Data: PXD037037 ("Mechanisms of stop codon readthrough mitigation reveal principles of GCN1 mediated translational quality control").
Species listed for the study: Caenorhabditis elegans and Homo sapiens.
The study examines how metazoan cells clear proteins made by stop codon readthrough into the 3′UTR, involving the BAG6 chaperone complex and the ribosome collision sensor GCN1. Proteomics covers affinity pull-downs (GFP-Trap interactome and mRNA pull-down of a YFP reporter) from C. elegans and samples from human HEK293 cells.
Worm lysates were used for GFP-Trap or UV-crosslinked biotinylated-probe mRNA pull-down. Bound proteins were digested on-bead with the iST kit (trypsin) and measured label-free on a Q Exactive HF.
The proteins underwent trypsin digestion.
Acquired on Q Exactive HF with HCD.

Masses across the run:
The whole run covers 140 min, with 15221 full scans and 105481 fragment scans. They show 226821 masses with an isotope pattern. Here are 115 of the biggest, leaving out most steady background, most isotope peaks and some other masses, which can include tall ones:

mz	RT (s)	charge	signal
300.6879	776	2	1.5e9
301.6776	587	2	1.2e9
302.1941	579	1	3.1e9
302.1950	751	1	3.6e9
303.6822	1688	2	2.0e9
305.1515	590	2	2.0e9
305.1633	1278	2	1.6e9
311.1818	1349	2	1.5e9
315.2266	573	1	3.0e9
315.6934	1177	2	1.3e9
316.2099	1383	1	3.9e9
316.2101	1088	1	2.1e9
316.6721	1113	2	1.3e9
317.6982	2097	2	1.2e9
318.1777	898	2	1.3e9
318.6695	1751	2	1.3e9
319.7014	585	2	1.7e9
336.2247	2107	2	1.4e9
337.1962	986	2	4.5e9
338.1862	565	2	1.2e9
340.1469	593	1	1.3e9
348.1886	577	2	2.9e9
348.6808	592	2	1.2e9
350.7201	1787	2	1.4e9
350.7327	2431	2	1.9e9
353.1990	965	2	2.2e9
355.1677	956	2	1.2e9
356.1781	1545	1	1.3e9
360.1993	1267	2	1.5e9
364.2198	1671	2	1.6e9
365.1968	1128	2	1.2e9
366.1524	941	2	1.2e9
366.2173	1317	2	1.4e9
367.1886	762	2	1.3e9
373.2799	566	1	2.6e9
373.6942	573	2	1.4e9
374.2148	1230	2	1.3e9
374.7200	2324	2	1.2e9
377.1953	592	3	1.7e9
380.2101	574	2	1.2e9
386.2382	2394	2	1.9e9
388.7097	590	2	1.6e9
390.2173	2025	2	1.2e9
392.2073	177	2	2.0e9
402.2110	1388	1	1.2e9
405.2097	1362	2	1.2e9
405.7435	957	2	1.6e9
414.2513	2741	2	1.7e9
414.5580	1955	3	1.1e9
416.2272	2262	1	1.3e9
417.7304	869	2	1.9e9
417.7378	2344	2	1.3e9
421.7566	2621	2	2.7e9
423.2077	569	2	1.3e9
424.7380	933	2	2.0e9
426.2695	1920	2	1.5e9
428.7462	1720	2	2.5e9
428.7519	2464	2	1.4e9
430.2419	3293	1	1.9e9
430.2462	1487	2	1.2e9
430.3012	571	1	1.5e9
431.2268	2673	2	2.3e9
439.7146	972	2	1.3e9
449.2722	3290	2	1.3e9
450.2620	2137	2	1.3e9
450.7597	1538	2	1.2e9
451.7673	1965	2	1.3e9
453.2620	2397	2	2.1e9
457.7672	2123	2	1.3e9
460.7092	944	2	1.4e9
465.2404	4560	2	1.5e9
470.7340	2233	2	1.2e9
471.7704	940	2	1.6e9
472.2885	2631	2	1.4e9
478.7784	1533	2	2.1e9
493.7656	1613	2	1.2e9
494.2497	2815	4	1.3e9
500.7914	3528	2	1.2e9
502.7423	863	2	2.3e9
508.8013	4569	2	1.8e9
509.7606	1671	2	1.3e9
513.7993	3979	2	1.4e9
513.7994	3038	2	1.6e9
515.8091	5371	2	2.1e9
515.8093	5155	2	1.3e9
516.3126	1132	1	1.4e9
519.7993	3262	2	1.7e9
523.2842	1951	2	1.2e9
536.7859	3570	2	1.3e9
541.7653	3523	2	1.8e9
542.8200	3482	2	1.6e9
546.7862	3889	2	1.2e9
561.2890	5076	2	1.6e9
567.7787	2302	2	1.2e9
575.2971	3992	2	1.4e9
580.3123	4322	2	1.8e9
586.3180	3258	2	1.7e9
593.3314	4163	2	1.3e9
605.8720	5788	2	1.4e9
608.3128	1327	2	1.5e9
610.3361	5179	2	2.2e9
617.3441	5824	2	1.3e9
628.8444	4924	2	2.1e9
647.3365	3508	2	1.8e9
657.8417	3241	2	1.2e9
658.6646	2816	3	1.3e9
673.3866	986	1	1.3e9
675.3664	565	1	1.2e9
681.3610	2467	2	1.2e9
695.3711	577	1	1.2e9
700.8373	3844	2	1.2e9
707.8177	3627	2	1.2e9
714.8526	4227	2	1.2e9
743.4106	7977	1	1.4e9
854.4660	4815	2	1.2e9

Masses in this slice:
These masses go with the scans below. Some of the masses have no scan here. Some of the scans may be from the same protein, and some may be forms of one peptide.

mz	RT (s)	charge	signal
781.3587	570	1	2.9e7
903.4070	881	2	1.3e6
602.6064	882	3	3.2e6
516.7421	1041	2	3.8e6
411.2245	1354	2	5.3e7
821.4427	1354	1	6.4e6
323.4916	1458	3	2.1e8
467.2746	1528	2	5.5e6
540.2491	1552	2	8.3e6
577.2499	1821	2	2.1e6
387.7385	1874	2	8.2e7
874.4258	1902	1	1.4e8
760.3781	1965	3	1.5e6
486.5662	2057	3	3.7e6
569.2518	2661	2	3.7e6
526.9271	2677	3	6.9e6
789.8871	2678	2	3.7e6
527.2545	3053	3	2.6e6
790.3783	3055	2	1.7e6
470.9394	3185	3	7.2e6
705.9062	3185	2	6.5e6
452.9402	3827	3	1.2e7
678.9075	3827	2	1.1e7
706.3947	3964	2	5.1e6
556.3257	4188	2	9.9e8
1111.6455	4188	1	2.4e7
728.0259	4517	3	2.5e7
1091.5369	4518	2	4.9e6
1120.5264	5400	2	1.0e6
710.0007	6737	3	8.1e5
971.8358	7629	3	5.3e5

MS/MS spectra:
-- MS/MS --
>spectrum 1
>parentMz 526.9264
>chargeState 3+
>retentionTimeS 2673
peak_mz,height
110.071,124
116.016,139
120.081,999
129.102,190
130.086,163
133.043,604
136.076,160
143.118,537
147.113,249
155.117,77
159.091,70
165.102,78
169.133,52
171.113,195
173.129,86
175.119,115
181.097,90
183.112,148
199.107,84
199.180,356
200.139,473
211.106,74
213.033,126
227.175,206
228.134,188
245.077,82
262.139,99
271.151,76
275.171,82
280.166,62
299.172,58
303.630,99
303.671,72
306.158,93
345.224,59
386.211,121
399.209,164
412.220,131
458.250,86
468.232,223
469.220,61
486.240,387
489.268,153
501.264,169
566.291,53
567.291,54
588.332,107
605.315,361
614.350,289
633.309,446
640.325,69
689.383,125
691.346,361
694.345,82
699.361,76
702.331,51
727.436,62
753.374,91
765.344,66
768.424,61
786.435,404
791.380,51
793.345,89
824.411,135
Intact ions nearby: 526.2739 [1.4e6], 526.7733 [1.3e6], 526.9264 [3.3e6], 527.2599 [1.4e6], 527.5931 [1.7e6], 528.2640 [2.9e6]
Identified fragments:
120.081 immonium F
133.043 immonium C(cam)
633.309 b(5)+
786.435 y(7)+
486.240 b(4)+
605.315 a(5)+
147.113 y(1)+
468.232 b(4)-H2O+
129.102 y(1)-H2O+
399.209 b(3)+
130.086 y(1)-NH3+
489.268 y(4)+
412.220 PTVN internal
689.383 y(6)+
588.332 y(5)+
262.139 y(2)+
793.345 b(6)+
271.151 b(2)+
640.325 PTVNLD internal
765.344 a(6)+
768.424 y(7)-H2O+
Call: RNQSFC[Carbamidomethyl]PTVNLDK
Reliability: 0.99

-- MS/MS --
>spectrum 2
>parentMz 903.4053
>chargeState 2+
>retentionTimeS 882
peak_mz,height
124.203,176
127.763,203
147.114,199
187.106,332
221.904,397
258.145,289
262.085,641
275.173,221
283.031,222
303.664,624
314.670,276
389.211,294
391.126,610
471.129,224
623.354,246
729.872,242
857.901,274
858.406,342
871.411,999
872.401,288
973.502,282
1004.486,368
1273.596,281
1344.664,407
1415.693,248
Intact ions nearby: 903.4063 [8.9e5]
Identified fragments:
871.411 precursor-CH4SO++
262.085 b(2)+
391.126 b(3)+
1344.664 y(11)+
389.211 y(3)+
258.145 y(2)-NH3+
1273.596 y(10)+
1415.693 y(12)+
275.173 y(2)+
147.114 y(1)+
Call: M[Oxidation]NEAAEEDRQLNNQK
Reliability: 0.99

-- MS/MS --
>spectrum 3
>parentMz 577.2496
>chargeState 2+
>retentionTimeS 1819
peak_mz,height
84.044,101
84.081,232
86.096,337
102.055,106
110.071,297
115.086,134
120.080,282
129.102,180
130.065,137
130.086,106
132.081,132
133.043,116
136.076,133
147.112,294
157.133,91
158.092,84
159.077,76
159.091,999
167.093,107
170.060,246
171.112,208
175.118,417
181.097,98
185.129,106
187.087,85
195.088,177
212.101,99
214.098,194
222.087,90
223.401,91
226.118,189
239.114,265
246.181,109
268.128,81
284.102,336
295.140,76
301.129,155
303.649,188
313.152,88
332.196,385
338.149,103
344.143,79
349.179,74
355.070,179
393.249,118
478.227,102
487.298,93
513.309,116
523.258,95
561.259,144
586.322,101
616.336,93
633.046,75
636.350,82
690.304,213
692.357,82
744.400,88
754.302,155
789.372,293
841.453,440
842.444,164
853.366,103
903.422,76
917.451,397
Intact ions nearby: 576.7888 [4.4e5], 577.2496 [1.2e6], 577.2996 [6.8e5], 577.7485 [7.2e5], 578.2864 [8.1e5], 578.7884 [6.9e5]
Identified fragments:
159.091 immonium W
175.118 y(1)+
284.102 b(2)-NH3+
789.372 y(7)-CH4SO+
690.304 y(6)-CH4SO+
301.129 b(2)+
754.302 y(6)+
561.259 y(5)-CH4SO+
102.055 immonium E
853.366 y(7)+
478.227 y(4)+
84.044 immonium E-H2O
158.092 y(1)-NH3+
349.179 y(3)+
Call: WNVEM[Oxidation]ESSR
Reliability: 0.99

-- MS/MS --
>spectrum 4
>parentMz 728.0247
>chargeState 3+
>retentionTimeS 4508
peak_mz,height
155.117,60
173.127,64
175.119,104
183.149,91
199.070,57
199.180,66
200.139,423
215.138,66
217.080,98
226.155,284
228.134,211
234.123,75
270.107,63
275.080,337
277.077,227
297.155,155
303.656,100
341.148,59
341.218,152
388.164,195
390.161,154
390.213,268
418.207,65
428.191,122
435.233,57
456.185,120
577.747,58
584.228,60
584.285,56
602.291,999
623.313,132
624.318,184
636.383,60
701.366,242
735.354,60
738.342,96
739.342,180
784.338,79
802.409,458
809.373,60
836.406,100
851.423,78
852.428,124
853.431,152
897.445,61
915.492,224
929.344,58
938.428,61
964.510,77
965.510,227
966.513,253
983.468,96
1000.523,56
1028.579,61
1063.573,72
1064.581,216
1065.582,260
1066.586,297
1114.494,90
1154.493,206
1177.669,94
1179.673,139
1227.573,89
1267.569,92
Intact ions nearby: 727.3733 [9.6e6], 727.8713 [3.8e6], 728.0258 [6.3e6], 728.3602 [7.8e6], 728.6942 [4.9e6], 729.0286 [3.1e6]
Identified fragments:
602.291 y(5)+
802.409 y(7)+
226.155 b(2)+
390.213 y(3)+
701.366 y(6)+
915.492 y(8)+
1154.493 b(10)+
456.185 PDGW internal
1267.569 b(11)+
270.107 PDG internal
938.428 b(8)+
1028.579 y(9)+
584.228 PENQD internal
809.373 b(7)+
577.747 b(10)++
584.285 y(5)-H2O+
Call: PKPENQDESELLTVPDGWK
Reliability: 0.99

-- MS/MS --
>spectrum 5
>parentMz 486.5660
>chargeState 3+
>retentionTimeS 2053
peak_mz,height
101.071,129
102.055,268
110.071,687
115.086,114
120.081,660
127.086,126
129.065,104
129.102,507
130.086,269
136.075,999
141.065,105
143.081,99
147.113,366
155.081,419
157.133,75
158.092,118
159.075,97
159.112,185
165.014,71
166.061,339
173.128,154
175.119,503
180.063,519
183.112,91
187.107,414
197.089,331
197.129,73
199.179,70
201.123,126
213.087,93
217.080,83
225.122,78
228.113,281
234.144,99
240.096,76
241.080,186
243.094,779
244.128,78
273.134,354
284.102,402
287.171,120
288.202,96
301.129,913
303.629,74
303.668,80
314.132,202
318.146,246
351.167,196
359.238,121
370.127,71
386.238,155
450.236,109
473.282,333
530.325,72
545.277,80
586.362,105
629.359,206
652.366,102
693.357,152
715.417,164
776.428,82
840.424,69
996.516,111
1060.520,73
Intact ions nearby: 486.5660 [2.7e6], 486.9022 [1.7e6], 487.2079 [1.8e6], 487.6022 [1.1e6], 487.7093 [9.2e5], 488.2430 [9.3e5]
Identified fragments:
136.075 immonium Y
301.129 b(2)+
110.071 immonium H
120.081 immonium F
129.102 y(1)-H2O+
147.113 y(1)+
273.134 a(2)+
130.086 y(1)-NH3+
318.146 PGY internal
629.359 y(6)-CH4SO+
351.167 y(3)+
386.238 y(4)-CH4SO+
693.357 y(6)+
287.171 y(3)-CH4SO+
996.516 y(9)-CH4SO+
450.236 y(4)+
776.428 y(7)-CH4SO+
1060.520 y(9)+
840.424 y(7)+
Call: YHPGYFGK[Carboxymethyl]VGM[Oxidation]K
Reliability: 0.75

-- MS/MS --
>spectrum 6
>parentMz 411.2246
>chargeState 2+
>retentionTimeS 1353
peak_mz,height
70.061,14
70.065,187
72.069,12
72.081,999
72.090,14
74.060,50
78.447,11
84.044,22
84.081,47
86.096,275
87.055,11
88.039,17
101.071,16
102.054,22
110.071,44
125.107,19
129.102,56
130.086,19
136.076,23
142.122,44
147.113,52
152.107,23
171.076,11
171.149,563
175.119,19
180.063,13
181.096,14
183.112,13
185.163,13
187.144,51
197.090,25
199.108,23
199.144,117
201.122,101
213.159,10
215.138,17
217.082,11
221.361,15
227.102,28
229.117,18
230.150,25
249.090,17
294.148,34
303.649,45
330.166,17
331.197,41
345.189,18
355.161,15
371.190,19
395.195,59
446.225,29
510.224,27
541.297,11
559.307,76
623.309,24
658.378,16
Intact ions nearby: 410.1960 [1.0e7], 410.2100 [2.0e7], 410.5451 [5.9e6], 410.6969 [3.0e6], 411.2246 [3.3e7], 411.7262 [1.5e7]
Identified fragments:
72.081 immonium V
171.149 a(2)+
86.096 immonium L/I
199.144 b(2)+
201.122 LD-CO internal
559.307 y(5)-CH4SO+
395.195 y(3)+
129.102 y(1)-H2O+
147.113 y(1)+
74.060 immonium T
84.081 immonium K-NH3
331.197 y(3)-CH4SO+
294.148 y(2)+
446.225 y(4)-CH4SO+
510.224 y(4)+
230.150 y(2)-CH4SO+
623.309 y(5)+
130.086 y(1)-NH3+
229.117 LD internal
88.039 immonium D
249.090 TM[Oxidation] internal
330.166 LDT internal
658.378 y(6)-CH4SO+
185.163 VL-CO internal
217.082 DT internal
213.159 VL internal
Call: VVLDTM[Oxidation]K
Reliability: 0.99

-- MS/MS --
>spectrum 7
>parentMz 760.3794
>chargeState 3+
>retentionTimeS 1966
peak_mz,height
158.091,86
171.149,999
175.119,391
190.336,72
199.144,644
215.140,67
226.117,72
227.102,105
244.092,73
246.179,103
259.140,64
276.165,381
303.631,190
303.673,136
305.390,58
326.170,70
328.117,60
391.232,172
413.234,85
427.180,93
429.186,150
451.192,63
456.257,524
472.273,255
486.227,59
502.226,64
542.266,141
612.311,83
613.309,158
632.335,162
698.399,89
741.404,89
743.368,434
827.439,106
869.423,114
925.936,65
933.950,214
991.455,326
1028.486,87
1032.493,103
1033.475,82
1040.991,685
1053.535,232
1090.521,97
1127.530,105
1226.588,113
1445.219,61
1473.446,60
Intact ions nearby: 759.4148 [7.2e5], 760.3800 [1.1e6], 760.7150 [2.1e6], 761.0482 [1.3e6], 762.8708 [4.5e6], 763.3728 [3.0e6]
Identified fragments:
171.149 a(2)+
1040.991 y(18)++
199.144 b(2)+
456.257 y(4)+
175.119 y(1)+
991.455 y(17)++
1053.535 y(9)+
933.950 y(16)++
869.423 y(15)++
1226.588 b(11)+
827.439 y(7)+
1127.530 b(10)+
227.102 PE internal
1032.493 y(18)-NH3++
1090.521 y(19)++
698.399 y(6)+
158.091 y(1)-NH3+
413.234 b(4)+
244.092 QD internal
326.170 EVP internal
Call: VVVDEGQDREVPEENKPPSR
Reliability: 0.99

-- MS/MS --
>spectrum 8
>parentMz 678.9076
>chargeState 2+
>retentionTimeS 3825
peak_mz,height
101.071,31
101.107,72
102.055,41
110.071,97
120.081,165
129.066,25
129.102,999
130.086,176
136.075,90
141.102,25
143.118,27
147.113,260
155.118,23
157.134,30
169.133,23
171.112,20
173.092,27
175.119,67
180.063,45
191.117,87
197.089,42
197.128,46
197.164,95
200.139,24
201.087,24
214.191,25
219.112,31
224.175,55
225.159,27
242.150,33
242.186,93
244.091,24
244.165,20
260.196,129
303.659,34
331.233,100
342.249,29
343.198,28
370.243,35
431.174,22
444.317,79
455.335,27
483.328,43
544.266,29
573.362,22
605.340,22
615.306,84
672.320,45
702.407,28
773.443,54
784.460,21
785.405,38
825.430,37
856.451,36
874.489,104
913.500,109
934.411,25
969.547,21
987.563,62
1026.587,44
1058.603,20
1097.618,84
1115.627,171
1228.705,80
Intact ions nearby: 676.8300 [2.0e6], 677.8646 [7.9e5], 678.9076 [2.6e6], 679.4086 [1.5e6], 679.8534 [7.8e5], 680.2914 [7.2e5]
Identified fragments:
129.102 y(1)-H2O+
147.113 y(1)+
130.086 y(1)-NH3+
1115.627 y(11)+
260.196 y(2)+
913.500 b(9)+
874.489 y(8)+
331.233 y(3)+
242.186 b(2)+
1097.618 b(11)+
1228.705 y(12)+
444.317 y(4)+
101.107 a(1)+
987.563 y(9)+
224.175 b(2)-H2O+
773.443 y(7)+
1026.587 b(10)+
483.328 b(5)+
102.055 immonium E
370.243 b(4)+
242.150 LGA internal
101.071 GA-CO internal
342.249 a(4)+
702.407 y(6)+
343.198 y(6)-NH3++
225.159 b(2)-NH3+
455.335 a(5)+
143.118 LG-CO internal
173.092 TA internal
214.191 a(2)+
129.066 GA internal
201.087 AE internal
573.362 y(5)+
431.174 TAEE internal
784.460 b(8)+
969.547 y(9)-H2O+
171.112 LG internal
1058.603 y(10)+
Call: KLGALTAEEIALK
Reliability: 0.99

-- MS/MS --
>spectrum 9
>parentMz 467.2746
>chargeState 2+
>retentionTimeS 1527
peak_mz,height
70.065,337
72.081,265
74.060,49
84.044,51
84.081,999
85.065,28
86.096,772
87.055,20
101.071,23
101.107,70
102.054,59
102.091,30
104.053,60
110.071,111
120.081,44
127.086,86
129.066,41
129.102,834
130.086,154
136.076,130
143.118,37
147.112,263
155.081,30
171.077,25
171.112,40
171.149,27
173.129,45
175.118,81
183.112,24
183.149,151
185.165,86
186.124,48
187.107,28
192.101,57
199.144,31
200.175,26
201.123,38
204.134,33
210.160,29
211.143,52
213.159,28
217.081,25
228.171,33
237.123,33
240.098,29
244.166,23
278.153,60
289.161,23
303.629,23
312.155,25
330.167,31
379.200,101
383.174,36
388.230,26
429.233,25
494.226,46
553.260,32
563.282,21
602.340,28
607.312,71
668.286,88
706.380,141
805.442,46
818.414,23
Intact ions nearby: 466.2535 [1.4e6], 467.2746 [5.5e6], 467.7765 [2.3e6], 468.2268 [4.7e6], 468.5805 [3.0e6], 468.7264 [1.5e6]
Identified fragments:
84.081 immonium K-NH3
129.102 y(1)-H2O+
86.096 immonium L/I
72.081 immonium V
147.112 y(1)+
130.086 y(1)-NH3+
706.380 y(6)+
379.200 y(3)+
607.312 y(5)+
101.107 a(1)+
104.053 immonium M
278.153 y(2)+
211.143 b(2)-NH3+
74.060 immonium T
805.442 y(7)+
494.226 y(4)+
228.171 b(2)+
330.167 LDT internal
210.160 b(2)-H2O+
200.175 a(2)+
312.155 LDT-H2O internal
429.233 VLDT internal
Call: KVVLDTMK
Reliability: 0.99

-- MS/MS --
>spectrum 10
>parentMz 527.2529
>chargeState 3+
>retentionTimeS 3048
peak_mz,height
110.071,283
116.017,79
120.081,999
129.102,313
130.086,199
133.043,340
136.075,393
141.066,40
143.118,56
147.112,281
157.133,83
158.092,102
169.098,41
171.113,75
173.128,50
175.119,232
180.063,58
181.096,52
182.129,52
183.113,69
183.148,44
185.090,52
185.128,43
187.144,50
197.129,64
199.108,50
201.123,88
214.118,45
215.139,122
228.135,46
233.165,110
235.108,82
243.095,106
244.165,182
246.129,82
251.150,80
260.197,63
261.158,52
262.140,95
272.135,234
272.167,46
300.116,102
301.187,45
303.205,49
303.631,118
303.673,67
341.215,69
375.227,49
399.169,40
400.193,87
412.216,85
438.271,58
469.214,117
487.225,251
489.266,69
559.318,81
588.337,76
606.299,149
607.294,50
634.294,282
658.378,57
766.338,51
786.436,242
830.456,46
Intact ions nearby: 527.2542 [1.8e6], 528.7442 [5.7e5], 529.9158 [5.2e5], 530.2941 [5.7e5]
Relative to scan 1, this peptide measures about 0.98 Da heavier. Shared peaks include that scan's y(1)+, y(2)+, y(4)+, y(5)+ and y(7)+. Shifted by that mass: scan 1's b(2)+ to 272.135, b(3)+ to 400.193, b(4)+ to 487.225, b(5)+ to 634.294.
Identified fragments:
120.081 immonium F
133.043 immonium C(cam)
129.102 y(1)-H2O+
634.294 b(5)+
147.112 y(1)+
487.225 b(4)+
786.436 y(7)+
272.135 b(2)+
130.086 y(1)-NH3+
606.299 a(5)+
469.214 b(4)-H2O+
262.140 y(2)+
400.193 b(3)+
412.216 PTVN internal
235.108 b(4)-H2O++
588.337 y(5)+
489.266 y(4)+
375.227 y(3)+
Call: RN[Deamidated]QSFC[Carbamidomethyl]PTVNLDK
Reliability: 0.80
Other candidates: R[Deamidated]NQSFC[Carbamidomethyl]PTVNLDK (0.05)
These differ only in where the modification sits.

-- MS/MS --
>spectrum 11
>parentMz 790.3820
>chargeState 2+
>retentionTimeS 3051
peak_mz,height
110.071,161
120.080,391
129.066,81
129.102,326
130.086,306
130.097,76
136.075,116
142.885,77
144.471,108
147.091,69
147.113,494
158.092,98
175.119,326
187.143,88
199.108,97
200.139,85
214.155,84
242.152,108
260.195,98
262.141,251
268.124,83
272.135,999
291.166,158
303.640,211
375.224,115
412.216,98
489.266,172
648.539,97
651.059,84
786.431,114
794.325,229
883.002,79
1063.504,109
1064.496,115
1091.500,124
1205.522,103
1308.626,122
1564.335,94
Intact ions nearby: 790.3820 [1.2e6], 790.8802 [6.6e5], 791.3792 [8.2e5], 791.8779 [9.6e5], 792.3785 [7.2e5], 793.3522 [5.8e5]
Relative to scan 1, this peptide measures about 0.99 Da heavier. The peaks in common include scan 1's y(1)+, y(2)+, y(4)+ and y(7)+. Moved by the same mass: that scan's b(2)+ to 272.135, b(6)+ to 794.325.
Identified fragments:
272.135 b(2)+
147.113 y(1)+
120.080 immonium F
129.102 y(1)-H2O+
130.086 y(1)-NH3+
262.141 y(2)+
794.325 b(6)+
489.266 y(4)+
1091.500 b(9)+
1308.626 y(11)+
375.224 y(3)+
786.431 y(7)+
1063.504 a(9)+
1205.522 b(10)+
412.216 PTVN internal
199.108 PT internal
Call: RN[Deamidated]QSFC[Carbamidomethyl]PTVNLDK
Reliability: 0.90

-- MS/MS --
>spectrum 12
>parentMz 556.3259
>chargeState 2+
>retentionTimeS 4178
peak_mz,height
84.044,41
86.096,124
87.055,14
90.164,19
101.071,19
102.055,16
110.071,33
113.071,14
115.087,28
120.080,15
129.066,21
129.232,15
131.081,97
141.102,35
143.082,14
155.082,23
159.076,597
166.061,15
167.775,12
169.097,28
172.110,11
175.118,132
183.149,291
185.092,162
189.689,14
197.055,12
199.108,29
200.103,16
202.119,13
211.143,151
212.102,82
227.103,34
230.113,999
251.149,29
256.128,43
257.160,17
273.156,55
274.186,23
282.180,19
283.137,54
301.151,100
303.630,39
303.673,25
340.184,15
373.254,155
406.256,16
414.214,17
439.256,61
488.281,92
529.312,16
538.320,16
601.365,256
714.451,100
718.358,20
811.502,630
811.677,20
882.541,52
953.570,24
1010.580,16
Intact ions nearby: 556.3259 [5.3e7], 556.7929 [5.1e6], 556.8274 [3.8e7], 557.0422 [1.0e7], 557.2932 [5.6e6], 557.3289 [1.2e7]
Identified fragments:
230.113 b(3)+
811.502 y(7)+
159.076 b(2)+
183.149 PI-CO internal
601.365 y(5)+
373.254 y(3)+
211.143 PI internal
175.118 y(1)+
86.096 immonium L/I
301.151 b(4)+
714.451 y(6)+
131.081 a(2)+
488.281 y(4)+
212.102 b(3)-H2O+
439.256 PIID internal
273.156 a(4)+
283.137 b(4)-H2O+
882.541 y(8)+
141.102 AP-CO internal
169.097 AP internal
115.087 AA-CO internal
953.570 y(9)+
274.186 y(2)+
129.066 GA internal
101.071 GA-CO internal
282.180 API internal
257.160 y(2)-NH3+
406.256 y(7)++
538.320 PIIDV internal
200.103 GAA internal
143.082 AA internal
202.119 a(3)+
Call: TGAAPIIDVVR
Reliability: 0.99

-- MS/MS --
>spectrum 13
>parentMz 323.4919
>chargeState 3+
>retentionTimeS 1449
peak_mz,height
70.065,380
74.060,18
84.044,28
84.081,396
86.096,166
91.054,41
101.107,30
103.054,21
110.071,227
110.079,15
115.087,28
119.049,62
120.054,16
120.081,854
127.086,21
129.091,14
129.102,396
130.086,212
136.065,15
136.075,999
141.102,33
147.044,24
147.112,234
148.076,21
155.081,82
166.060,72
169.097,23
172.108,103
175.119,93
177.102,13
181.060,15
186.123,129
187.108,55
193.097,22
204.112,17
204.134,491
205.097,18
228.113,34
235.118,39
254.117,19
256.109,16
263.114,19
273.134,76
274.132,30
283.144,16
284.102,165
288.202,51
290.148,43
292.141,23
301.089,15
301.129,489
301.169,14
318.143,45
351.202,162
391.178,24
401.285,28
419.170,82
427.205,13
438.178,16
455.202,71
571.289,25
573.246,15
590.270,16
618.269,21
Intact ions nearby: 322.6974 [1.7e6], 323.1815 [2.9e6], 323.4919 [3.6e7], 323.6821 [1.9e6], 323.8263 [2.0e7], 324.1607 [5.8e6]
Identified fragments:
136.075 immonium Y
120.081 immonium F
204.134 y(2)+
301.129 b(2)+
84.081 immonium K-NH3
129.102 y(1)-H2O+
70.065 immonium P
147.112 y(1)+
110.071 immonium H
130.086 y(1)-NH3+
351.202 y(3)+
186.123 y(2)-H2O+
155.081 PG internal
273.134 a(2)+
455.202 b(4)+
187.108 y(2)-NH3+
318.143 PGY internal
235.118 HP internal
101.107 immonium K
571.289 y(5)+
292.141 HPG internal
618.269 b(5)+
127.086 PG-CO internal
205.097 FG internal
74.060 y(1)++
590.270 a(5)+
177.102 FG-CO internal
427.205 a(4)+
Call: YHPGYFGK
Reliability: 0.99

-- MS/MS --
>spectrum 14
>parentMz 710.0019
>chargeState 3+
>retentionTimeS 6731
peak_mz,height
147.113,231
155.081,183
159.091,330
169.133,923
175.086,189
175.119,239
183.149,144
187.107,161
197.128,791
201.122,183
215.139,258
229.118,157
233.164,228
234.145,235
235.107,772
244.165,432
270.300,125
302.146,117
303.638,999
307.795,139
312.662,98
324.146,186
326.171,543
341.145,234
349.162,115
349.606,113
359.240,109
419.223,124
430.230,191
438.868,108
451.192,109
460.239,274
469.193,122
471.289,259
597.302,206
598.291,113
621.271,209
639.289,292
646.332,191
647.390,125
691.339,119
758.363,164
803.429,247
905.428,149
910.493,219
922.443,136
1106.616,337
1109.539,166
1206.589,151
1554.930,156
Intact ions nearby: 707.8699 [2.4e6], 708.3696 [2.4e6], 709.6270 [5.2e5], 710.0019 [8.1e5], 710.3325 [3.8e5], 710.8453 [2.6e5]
Identified fragments:
244.165 y(2)+
159.091 immonium W
639.289 b(5)+
147.113 y(1)+
621.271 b(5)-H2O+
430.230 y(4)+
324.146 b(2)+
1109.539 y(10)+
758.363 y(7)+
187.107 y(3)++
1206.589 y(11)+
905.428 y(8)+
419.223 b(3)-H2O+
Call: HWLDSPWPGFFNVDGEPK
Reliability: 0.99

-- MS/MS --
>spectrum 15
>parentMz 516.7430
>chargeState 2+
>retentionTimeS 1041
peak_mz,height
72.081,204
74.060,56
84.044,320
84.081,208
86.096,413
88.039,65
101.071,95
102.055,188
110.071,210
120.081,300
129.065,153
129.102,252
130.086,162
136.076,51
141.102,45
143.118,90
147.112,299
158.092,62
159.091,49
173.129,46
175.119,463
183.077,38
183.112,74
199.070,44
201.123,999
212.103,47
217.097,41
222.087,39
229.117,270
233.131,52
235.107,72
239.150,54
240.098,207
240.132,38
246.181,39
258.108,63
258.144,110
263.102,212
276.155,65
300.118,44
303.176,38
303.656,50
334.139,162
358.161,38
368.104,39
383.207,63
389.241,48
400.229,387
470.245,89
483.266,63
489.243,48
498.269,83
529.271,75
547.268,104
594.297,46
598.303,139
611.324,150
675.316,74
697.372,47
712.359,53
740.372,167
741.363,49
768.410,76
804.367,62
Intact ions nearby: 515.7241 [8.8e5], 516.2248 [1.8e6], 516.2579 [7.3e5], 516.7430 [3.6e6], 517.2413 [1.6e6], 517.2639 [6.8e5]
Identified fragments:
201.123 a(2)+
175.119 y(1)+
86.096 immonium L/I
400.229 y(3)+
84.044 immonium E-H2O
229.117 b(2)+
102.055 immonium E
740.372 y(6)-CH4SO+
611.324 y(5)-CH4SO+
547.268 y(4)+
101.071 immonium Q
675.316 y(5)+
88.039 a(1)+
483.266 y(4)-CH4SO+
383.207 y(3)-NH3+
804.367 y(6)+
158.092 y(1)-NH3+
303.176 y(2)+
358.161 b(3)+
Call: DLEQM[Oxidation]PQR
Reliability: 0.99

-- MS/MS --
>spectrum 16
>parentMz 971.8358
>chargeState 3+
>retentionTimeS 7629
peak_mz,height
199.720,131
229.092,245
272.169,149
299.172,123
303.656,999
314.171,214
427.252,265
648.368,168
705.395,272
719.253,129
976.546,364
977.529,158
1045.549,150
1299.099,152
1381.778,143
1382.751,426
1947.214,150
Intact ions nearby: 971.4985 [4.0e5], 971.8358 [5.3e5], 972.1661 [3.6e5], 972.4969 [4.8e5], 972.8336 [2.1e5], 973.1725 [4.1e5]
Identified fragments:
976.546 y(10)+
705.395 y(7)+
427.252 b(4)+
314.171 b(3)+
648.368 y(6)+
Call: ALELLTNC[Carbamidomethyl]YIM[Oxidation]VQGNTVSAIGPFSGLK picked at isotope +1
Reliability: 0.55

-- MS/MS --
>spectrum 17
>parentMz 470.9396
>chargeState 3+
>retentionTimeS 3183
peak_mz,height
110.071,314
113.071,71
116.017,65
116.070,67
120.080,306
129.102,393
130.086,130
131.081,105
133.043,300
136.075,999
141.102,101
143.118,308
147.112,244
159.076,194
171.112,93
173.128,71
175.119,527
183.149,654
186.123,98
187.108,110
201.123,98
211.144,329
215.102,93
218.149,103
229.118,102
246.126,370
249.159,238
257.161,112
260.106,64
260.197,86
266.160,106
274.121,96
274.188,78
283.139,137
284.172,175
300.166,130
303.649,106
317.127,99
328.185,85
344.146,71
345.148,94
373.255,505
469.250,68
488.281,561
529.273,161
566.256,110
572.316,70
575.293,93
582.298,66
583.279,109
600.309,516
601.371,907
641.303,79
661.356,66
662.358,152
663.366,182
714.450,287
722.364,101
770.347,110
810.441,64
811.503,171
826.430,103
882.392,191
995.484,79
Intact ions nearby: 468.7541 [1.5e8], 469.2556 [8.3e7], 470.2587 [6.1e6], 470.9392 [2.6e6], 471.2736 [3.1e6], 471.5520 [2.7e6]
Compared with scan 12, the neutral mass is about 299.16 Da heavier. Shared peaks include scan 12's y(1)+, y(2)+, y(3)+, y(4)+, y(5)+, y(6)+ and y(7)+. Moved by the same mass: scan 12's b(3)+ to 529.273 (b(5)+ here), b(4)+ to 600.309 (b(6)+ here).
Identified fragments:
601.371 y(5)+
488.281 y(4)+
175.119 y(1)+
600.309 b(6)+
373.255 y(3)+
714.450 y(6)+
811.503 y(7)+
529.273 b(5)+
283.139 b(2)-NH3+
300.166 b(2)+
257.161 y(2)-NH3+
583.279 b(6)-NH3+
328.185 IDV internal
274.188 y(2)+
572.316 a(6)+
582.298 b(6)-H2O+
810.441 b(8)+
Call: NK[Carbamidomethyl]TGAAPIIDVVR
Reliability: 0.70

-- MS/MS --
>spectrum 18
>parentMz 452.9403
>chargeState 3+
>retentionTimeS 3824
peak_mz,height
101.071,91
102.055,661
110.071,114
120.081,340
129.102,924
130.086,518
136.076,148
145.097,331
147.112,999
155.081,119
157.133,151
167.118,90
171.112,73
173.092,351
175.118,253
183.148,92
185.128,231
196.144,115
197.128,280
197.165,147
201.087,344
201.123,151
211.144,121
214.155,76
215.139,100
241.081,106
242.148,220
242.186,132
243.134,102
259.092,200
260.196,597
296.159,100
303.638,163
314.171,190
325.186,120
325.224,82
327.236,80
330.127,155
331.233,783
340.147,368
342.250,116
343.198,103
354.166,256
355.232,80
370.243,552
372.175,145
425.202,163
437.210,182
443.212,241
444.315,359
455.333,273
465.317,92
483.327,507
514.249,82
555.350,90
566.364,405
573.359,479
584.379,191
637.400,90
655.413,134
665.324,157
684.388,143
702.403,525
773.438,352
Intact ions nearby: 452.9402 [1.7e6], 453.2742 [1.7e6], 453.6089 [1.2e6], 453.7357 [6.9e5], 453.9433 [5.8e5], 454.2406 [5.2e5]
Same neutral mass as scan 8, at another charge and at about the same time. Recurring here: scan 8's b(5)+, y(1)+, y(2)+, y(3)+, y(4)+, y(5)+, y(6)+ and y(7)+.
Identified fragments:
147.112 y(1)+
129.102 y(1)-H2O+
331.233 y(3)+
102.055 immonium E
260.196 y(2)+
370.243 b(4)+
702.403 y(6)+
130.086 y(1)-NH3+
483.327 b(5)+
573.359 y(5)+
566.364 b(6)-H2O+
444.315 y(4)+
773.438 y(7)+
173.092 TA internal
201.087 AE internal
145.097 TA-CO internal
197.128 LT-H2O internal
455.333 a(5)+
354.166 EEI-H2O internal
443.212 AEEI internal
185.128 AL internal
242.148 LGA internal
259.092 EE internal
584.379 b(6)+
314.171 EIA internal
330.127 AEE internal
157.133 AL-CO internal
372.175 EEI internal
684.388 y(6)-H2O+
655.413 b(7)+
242.186 b(2)+
155.081 TA-H2O internal
342.250 a(4)+
241.081 EE-H2O internal
343.198 GALT internal
243.134 EI internal
215.139 LT internal
296.159 EIA-H2O internal
465.317 b(5)-H2O+
637.400 b(7)-H2O+
555.350 y(5)-H2O+
355.232 LGAL internal
171.112 LG internal
Call: KLGALTAEEIALK
Reliability: 0.99

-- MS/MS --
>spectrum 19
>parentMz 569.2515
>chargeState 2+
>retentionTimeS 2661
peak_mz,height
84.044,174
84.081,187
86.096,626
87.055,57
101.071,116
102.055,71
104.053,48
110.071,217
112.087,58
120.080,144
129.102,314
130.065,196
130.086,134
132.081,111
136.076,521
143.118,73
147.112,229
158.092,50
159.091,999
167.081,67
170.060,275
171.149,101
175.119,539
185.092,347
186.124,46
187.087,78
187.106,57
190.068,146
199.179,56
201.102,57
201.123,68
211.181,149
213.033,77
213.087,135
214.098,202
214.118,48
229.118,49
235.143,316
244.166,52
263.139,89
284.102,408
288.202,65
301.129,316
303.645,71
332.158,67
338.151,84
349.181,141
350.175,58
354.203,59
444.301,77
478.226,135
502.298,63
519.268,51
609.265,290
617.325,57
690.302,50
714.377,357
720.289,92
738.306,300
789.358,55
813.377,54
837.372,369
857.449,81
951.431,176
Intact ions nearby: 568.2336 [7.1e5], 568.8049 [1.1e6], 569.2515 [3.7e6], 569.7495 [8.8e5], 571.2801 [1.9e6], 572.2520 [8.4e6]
Relative to scan 3, this peptide measures about 16.00 Da lighter. Recurring here: scan 3's b(2)+, y(1)+, y(3)+ and y(4)+. Moved by the same mass: scan 3's y(6)+ to 738.306, y(7)+ to 837.372.
Identified fragments:
159.091 immonium W
175.119 y(1)+
284.102 b(2)-NH3+
837.372 y(7)+
301.129 b(2)+
738.306 y(6)+
609.265 y(5)+
951.431 y(8)+
84.044 immonium E-H2O
349.181 y(3)+
478.226 y(4)+
720.289 y(6)-H2O+
102.055 immonium E
332.158 y(3)-NH3+
112.087 immonium R-NH3
87.055 immonium N
158.092 y(1)-NH3+
104.053 immonium M
Call: WNVEMESSR
Reliability: 0.99

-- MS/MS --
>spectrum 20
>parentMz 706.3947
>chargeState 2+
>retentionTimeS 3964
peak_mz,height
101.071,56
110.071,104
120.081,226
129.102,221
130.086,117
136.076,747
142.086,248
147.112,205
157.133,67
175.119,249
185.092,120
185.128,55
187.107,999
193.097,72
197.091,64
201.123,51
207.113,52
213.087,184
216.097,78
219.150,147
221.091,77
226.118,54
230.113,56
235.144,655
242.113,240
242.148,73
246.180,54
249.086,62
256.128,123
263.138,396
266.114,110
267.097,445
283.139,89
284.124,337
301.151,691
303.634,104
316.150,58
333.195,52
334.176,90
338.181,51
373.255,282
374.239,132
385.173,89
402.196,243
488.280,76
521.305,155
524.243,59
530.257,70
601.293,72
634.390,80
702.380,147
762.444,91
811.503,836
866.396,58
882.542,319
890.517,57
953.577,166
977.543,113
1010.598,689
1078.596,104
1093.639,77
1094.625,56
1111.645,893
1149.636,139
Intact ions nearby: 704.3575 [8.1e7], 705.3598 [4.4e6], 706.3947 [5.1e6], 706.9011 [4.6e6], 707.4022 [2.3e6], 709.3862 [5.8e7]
Relative to scan 12, this peptide measures about 300.14 Da heavier. The peaks in common include that scan's y(1)+, y(3)+, y(4)+, y(7)+, y(8)+ and y(9)+. Moved by the same mass: that scan's b(3)+ to 530.257 (b(5)+ here), b(4)+ to 601.293 (b(6)+ here).
Identified fragments:
1111.645 y(11)+
811.503 y(7)+
301.151 b(2)+
1010.598 y(10)+
284.124 b(2)-NH3+
882.542 y(8)+
373.255 y(3)+
175.119 y(1)+
402.196 b(3)+
953.577 y(9)+
385.173 b(3)-NH3+
283.139 b(2)-H2O+
1093.639 y(11)-H2O+
488.280 y(4)+
601.293 b(6)+
530.257 b(5)+
230.113 TGA internal
1094.625 y(11)-NH3+
Call: NK[Carboxymethyl]TGAAPIIDVVR
Reliability: 0.75

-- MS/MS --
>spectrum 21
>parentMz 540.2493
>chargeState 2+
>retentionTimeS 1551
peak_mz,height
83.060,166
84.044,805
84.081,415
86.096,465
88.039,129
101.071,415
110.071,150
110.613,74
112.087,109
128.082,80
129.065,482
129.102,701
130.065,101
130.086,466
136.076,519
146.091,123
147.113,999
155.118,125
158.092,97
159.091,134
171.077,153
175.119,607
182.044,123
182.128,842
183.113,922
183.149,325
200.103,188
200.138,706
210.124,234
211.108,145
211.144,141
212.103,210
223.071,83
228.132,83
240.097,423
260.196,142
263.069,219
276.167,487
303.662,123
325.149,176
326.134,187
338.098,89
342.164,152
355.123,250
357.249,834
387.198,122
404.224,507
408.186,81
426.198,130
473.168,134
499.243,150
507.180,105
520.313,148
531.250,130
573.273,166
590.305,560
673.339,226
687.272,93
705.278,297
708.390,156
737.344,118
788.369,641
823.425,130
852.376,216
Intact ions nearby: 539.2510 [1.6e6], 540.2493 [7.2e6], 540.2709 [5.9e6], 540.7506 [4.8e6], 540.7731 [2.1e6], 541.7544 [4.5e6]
Identified fragments:
84.044 immonium Q-NH3
200.138 a(2)+
788.369 y(6)-CH4SO+
175.119 y(1)+
590.305 y(4)+
404.224 y(3)+
276.167 y(2)+
101.071 a(1)+
210.124 b(2)-H2O+
673.339 y(5)-CH4SO+
852.376 y(6)+
326.134 b(3)-NH3+
325.149 b(3)-H2O+
573.273 y(4)-NH3+
211.108 b(2)-NH3+
159.091 immonium W
473.168 b(4)-NH3+
426.198 b(4)-CH4SO+
531.250 precursor-H2O++
88.039 immonium D
387.198 y(3)-NH3+
737.344 y(5)+
112.087 immonium R-NH3
158.092 y(1)-NH3+
228.132 b(2)+
Call: QVDM[Oxidation]WQTR
Reliability: 0.99
Apparently also in the isolation window: QQDSTYPIK (2+), giving y(1)+ 147.113, y(2)+ 260.196, y(3)+ 357.249, y(4)+ 520.313, y(6)+ 708.390, y(7)+ 823.425

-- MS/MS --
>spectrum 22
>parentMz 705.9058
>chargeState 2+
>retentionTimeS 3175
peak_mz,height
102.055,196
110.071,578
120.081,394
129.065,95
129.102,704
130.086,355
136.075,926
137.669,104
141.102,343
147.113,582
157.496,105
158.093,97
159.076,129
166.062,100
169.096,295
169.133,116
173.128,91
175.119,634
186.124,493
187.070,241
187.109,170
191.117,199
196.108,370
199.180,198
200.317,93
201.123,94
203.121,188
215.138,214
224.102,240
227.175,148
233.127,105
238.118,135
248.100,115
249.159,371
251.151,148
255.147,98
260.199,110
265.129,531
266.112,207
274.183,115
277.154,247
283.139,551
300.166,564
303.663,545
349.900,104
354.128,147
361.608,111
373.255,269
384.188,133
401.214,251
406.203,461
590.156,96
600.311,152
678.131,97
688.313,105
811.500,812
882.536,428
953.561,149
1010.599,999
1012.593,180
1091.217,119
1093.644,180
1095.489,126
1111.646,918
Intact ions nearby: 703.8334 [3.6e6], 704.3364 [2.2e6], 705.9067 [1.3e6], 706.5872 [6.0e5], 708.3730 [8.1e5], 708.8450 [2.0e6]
Relative to scan 12, this peptide measures about 299.16 Da heavier. Recurring here: that scan's y(1)+, y(2)+, y(3)+, y(7)+, y(8)+ and y(9)+. Moved by the same mass: that scan's b(4)+ to 600.311 (b(6)+ here).
Identified fragments:
1010.599 y(10)+
1111.646 y(11)+
811.500 y(7)+
175.119 y(1)+
300.166 b(2)+
283.139 b(2)-NH3+
882.536 y(8)+
373.255 y(3)+
401.214 b(3)+
1093.644 y(11)-H2O+
600.311 b(6)+
953.561 y(9)+
384.188 b(3)-NH3+
274.183 y(2)+
158.093 y(1)-NH3+
Call: NK[Carbamidomethyl]TGAAPIIDVVR
Reliability: 0.65
Other candidates: [Carbamidomethyl]-NKTGAAPIIDVVR (0.05)
These differ only in where the modification sits.

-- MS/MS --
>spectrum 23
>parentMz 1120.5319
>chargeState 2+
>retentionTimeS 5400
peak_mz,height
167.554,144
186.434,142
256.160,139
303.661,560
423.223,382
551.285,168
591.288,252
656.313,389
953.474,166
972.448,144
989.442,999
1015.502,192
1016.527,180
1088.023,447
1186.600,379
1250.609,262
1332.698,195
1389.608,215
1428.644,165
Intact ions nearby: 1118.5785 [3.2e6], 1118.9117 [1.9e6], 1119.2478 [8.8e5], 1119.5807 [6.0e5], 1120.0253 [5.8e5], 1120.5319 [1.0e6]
Identified fragments:
989.442 b(8)+
1088.023 precursor-CH4SO++
423.223 y(3)+
1250.609 y(10)+
591.288 b(5)+
551.285 y(4)+
953.474 y(15)++
1428.644 b(12)+
Call: FADTRPWDPLNDM[Oxidation]IQFEK picked at isotope +1
Reliability: 0.90

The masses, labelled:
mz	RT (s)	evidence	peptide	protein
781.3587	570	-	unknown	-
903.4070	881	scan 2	M[Oxidation]NEAAEEDRQLNNQK	IWS1
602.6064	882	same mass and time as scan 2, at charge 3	M[Oxidation]NEAAEEDRQLNNQK	IWS1
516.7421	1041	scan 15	DLEQM[Oxidation]PQR	IWS1
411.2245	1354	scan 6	VVLDTM[Oxidation]K	KRR1
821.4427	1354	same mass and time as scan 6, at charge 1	VVLDTM[Oxidation]K	KRR1
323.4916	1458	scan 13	YHPGYFGK	RPL27A
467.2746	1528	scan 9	KVVLDTMK	KRR1
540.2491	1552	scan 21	QVDM[Oxidation]WQTR	TMEM65
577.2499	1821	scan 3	WNVEM[Oxidation]ESSR	IWS1
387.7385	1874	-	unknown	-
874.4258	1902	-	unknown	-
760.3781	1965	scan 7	VVVDEGQDREVPEENKPPSR	SLC38A10
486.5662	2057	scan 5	YHPGYFGK[Carboxymethyl]VGM[Oxidation]K (uncertain)	RPL27A, if the peptide is right
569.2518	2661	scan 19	WNVEMESSR	IWS1
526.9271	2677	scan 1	RNQSFC[Carbamidomethyl]PTVNLDK	RPL27A
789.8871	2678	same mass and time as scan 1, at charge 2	RNQSFC[Carbamidomethyl]PTVNLDK	RPL27A
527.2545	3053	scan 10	RN[Deamidated]QSFC[Carbamidomethyl]PTVNLDK (site uncertain)	RPL27A
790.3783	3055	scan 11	RN[Deamidated]QSFC[Carbamidomethyl]PTVNLDK	RPL27A
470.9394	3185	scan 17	NK[Carbamidomethyl]TGAAPIIDVVR (uncertain)	RPL27A, if the peptide is right
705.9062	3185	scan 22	NK[Carbamidomethyl]TGAAPIIDVVR (uncertain)	RPL27A, if the peptide is right
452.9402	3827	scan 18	KLGALTAEEIALK	KRR1
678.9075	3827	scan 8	KLGALTAEEIALK	KRR1
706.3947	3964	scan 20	NK[Carboxymethyl]TGAAPIIDVVR (uncertain)	RPL27A, if the peptide is right
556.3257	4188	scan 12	TGAAPIIDVVR	RPL27A
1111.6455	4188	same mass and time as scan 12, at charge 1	TGAAPIIDVVR	RPL27A
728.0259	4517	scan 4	PKPENQDESELLTVPDGWK	KRR1
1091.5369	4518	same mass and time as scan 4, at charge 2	PKPENQDESELLTVPDGWK	KRR1
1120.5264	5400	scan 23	FADTRPWDPLNDM[Oxidation]IQFEK picked at isotope +1	OSBPL8
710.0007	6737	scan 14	HWLDSPWPGFFNVDGEPK	OGDHL
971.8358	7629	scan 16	ALELLTNC[Carbamidomethyl]YIM[Oxidation]VQGNTVSAIGPFSGLK picked at isotope +1 (uncertain)	KRR1, if the peptide is right

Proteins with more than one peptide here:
- Scans 1, 10, 11, 12 and 13: 3 peptides of Large ribosomal subunit protein uL15 (RPL27A, P46776, Homo sapiens). These scans cover residues 48-55, 65-77 and 95-105 of its 148 residues. Scans 5, 17, 20 and 22 may belong here too.
- Scans 2, 3, 15 and 19: 3 peptides of Protein IWS1 homolog (IWS1, Q96ST2, Homo sapiens). These scans cover residues 567-581, 708-715 and 768-776 of its 819 residues.
- Scans 4, 6, 8, 9 and 18: 4 peptides of KRR1 small subunit processome component homolog (KRR1, Q13601, Homo sapiens). These scans cover residues 23-41, 204-211 and 357-369 of its 381 residues. Scan 16 may belong here too.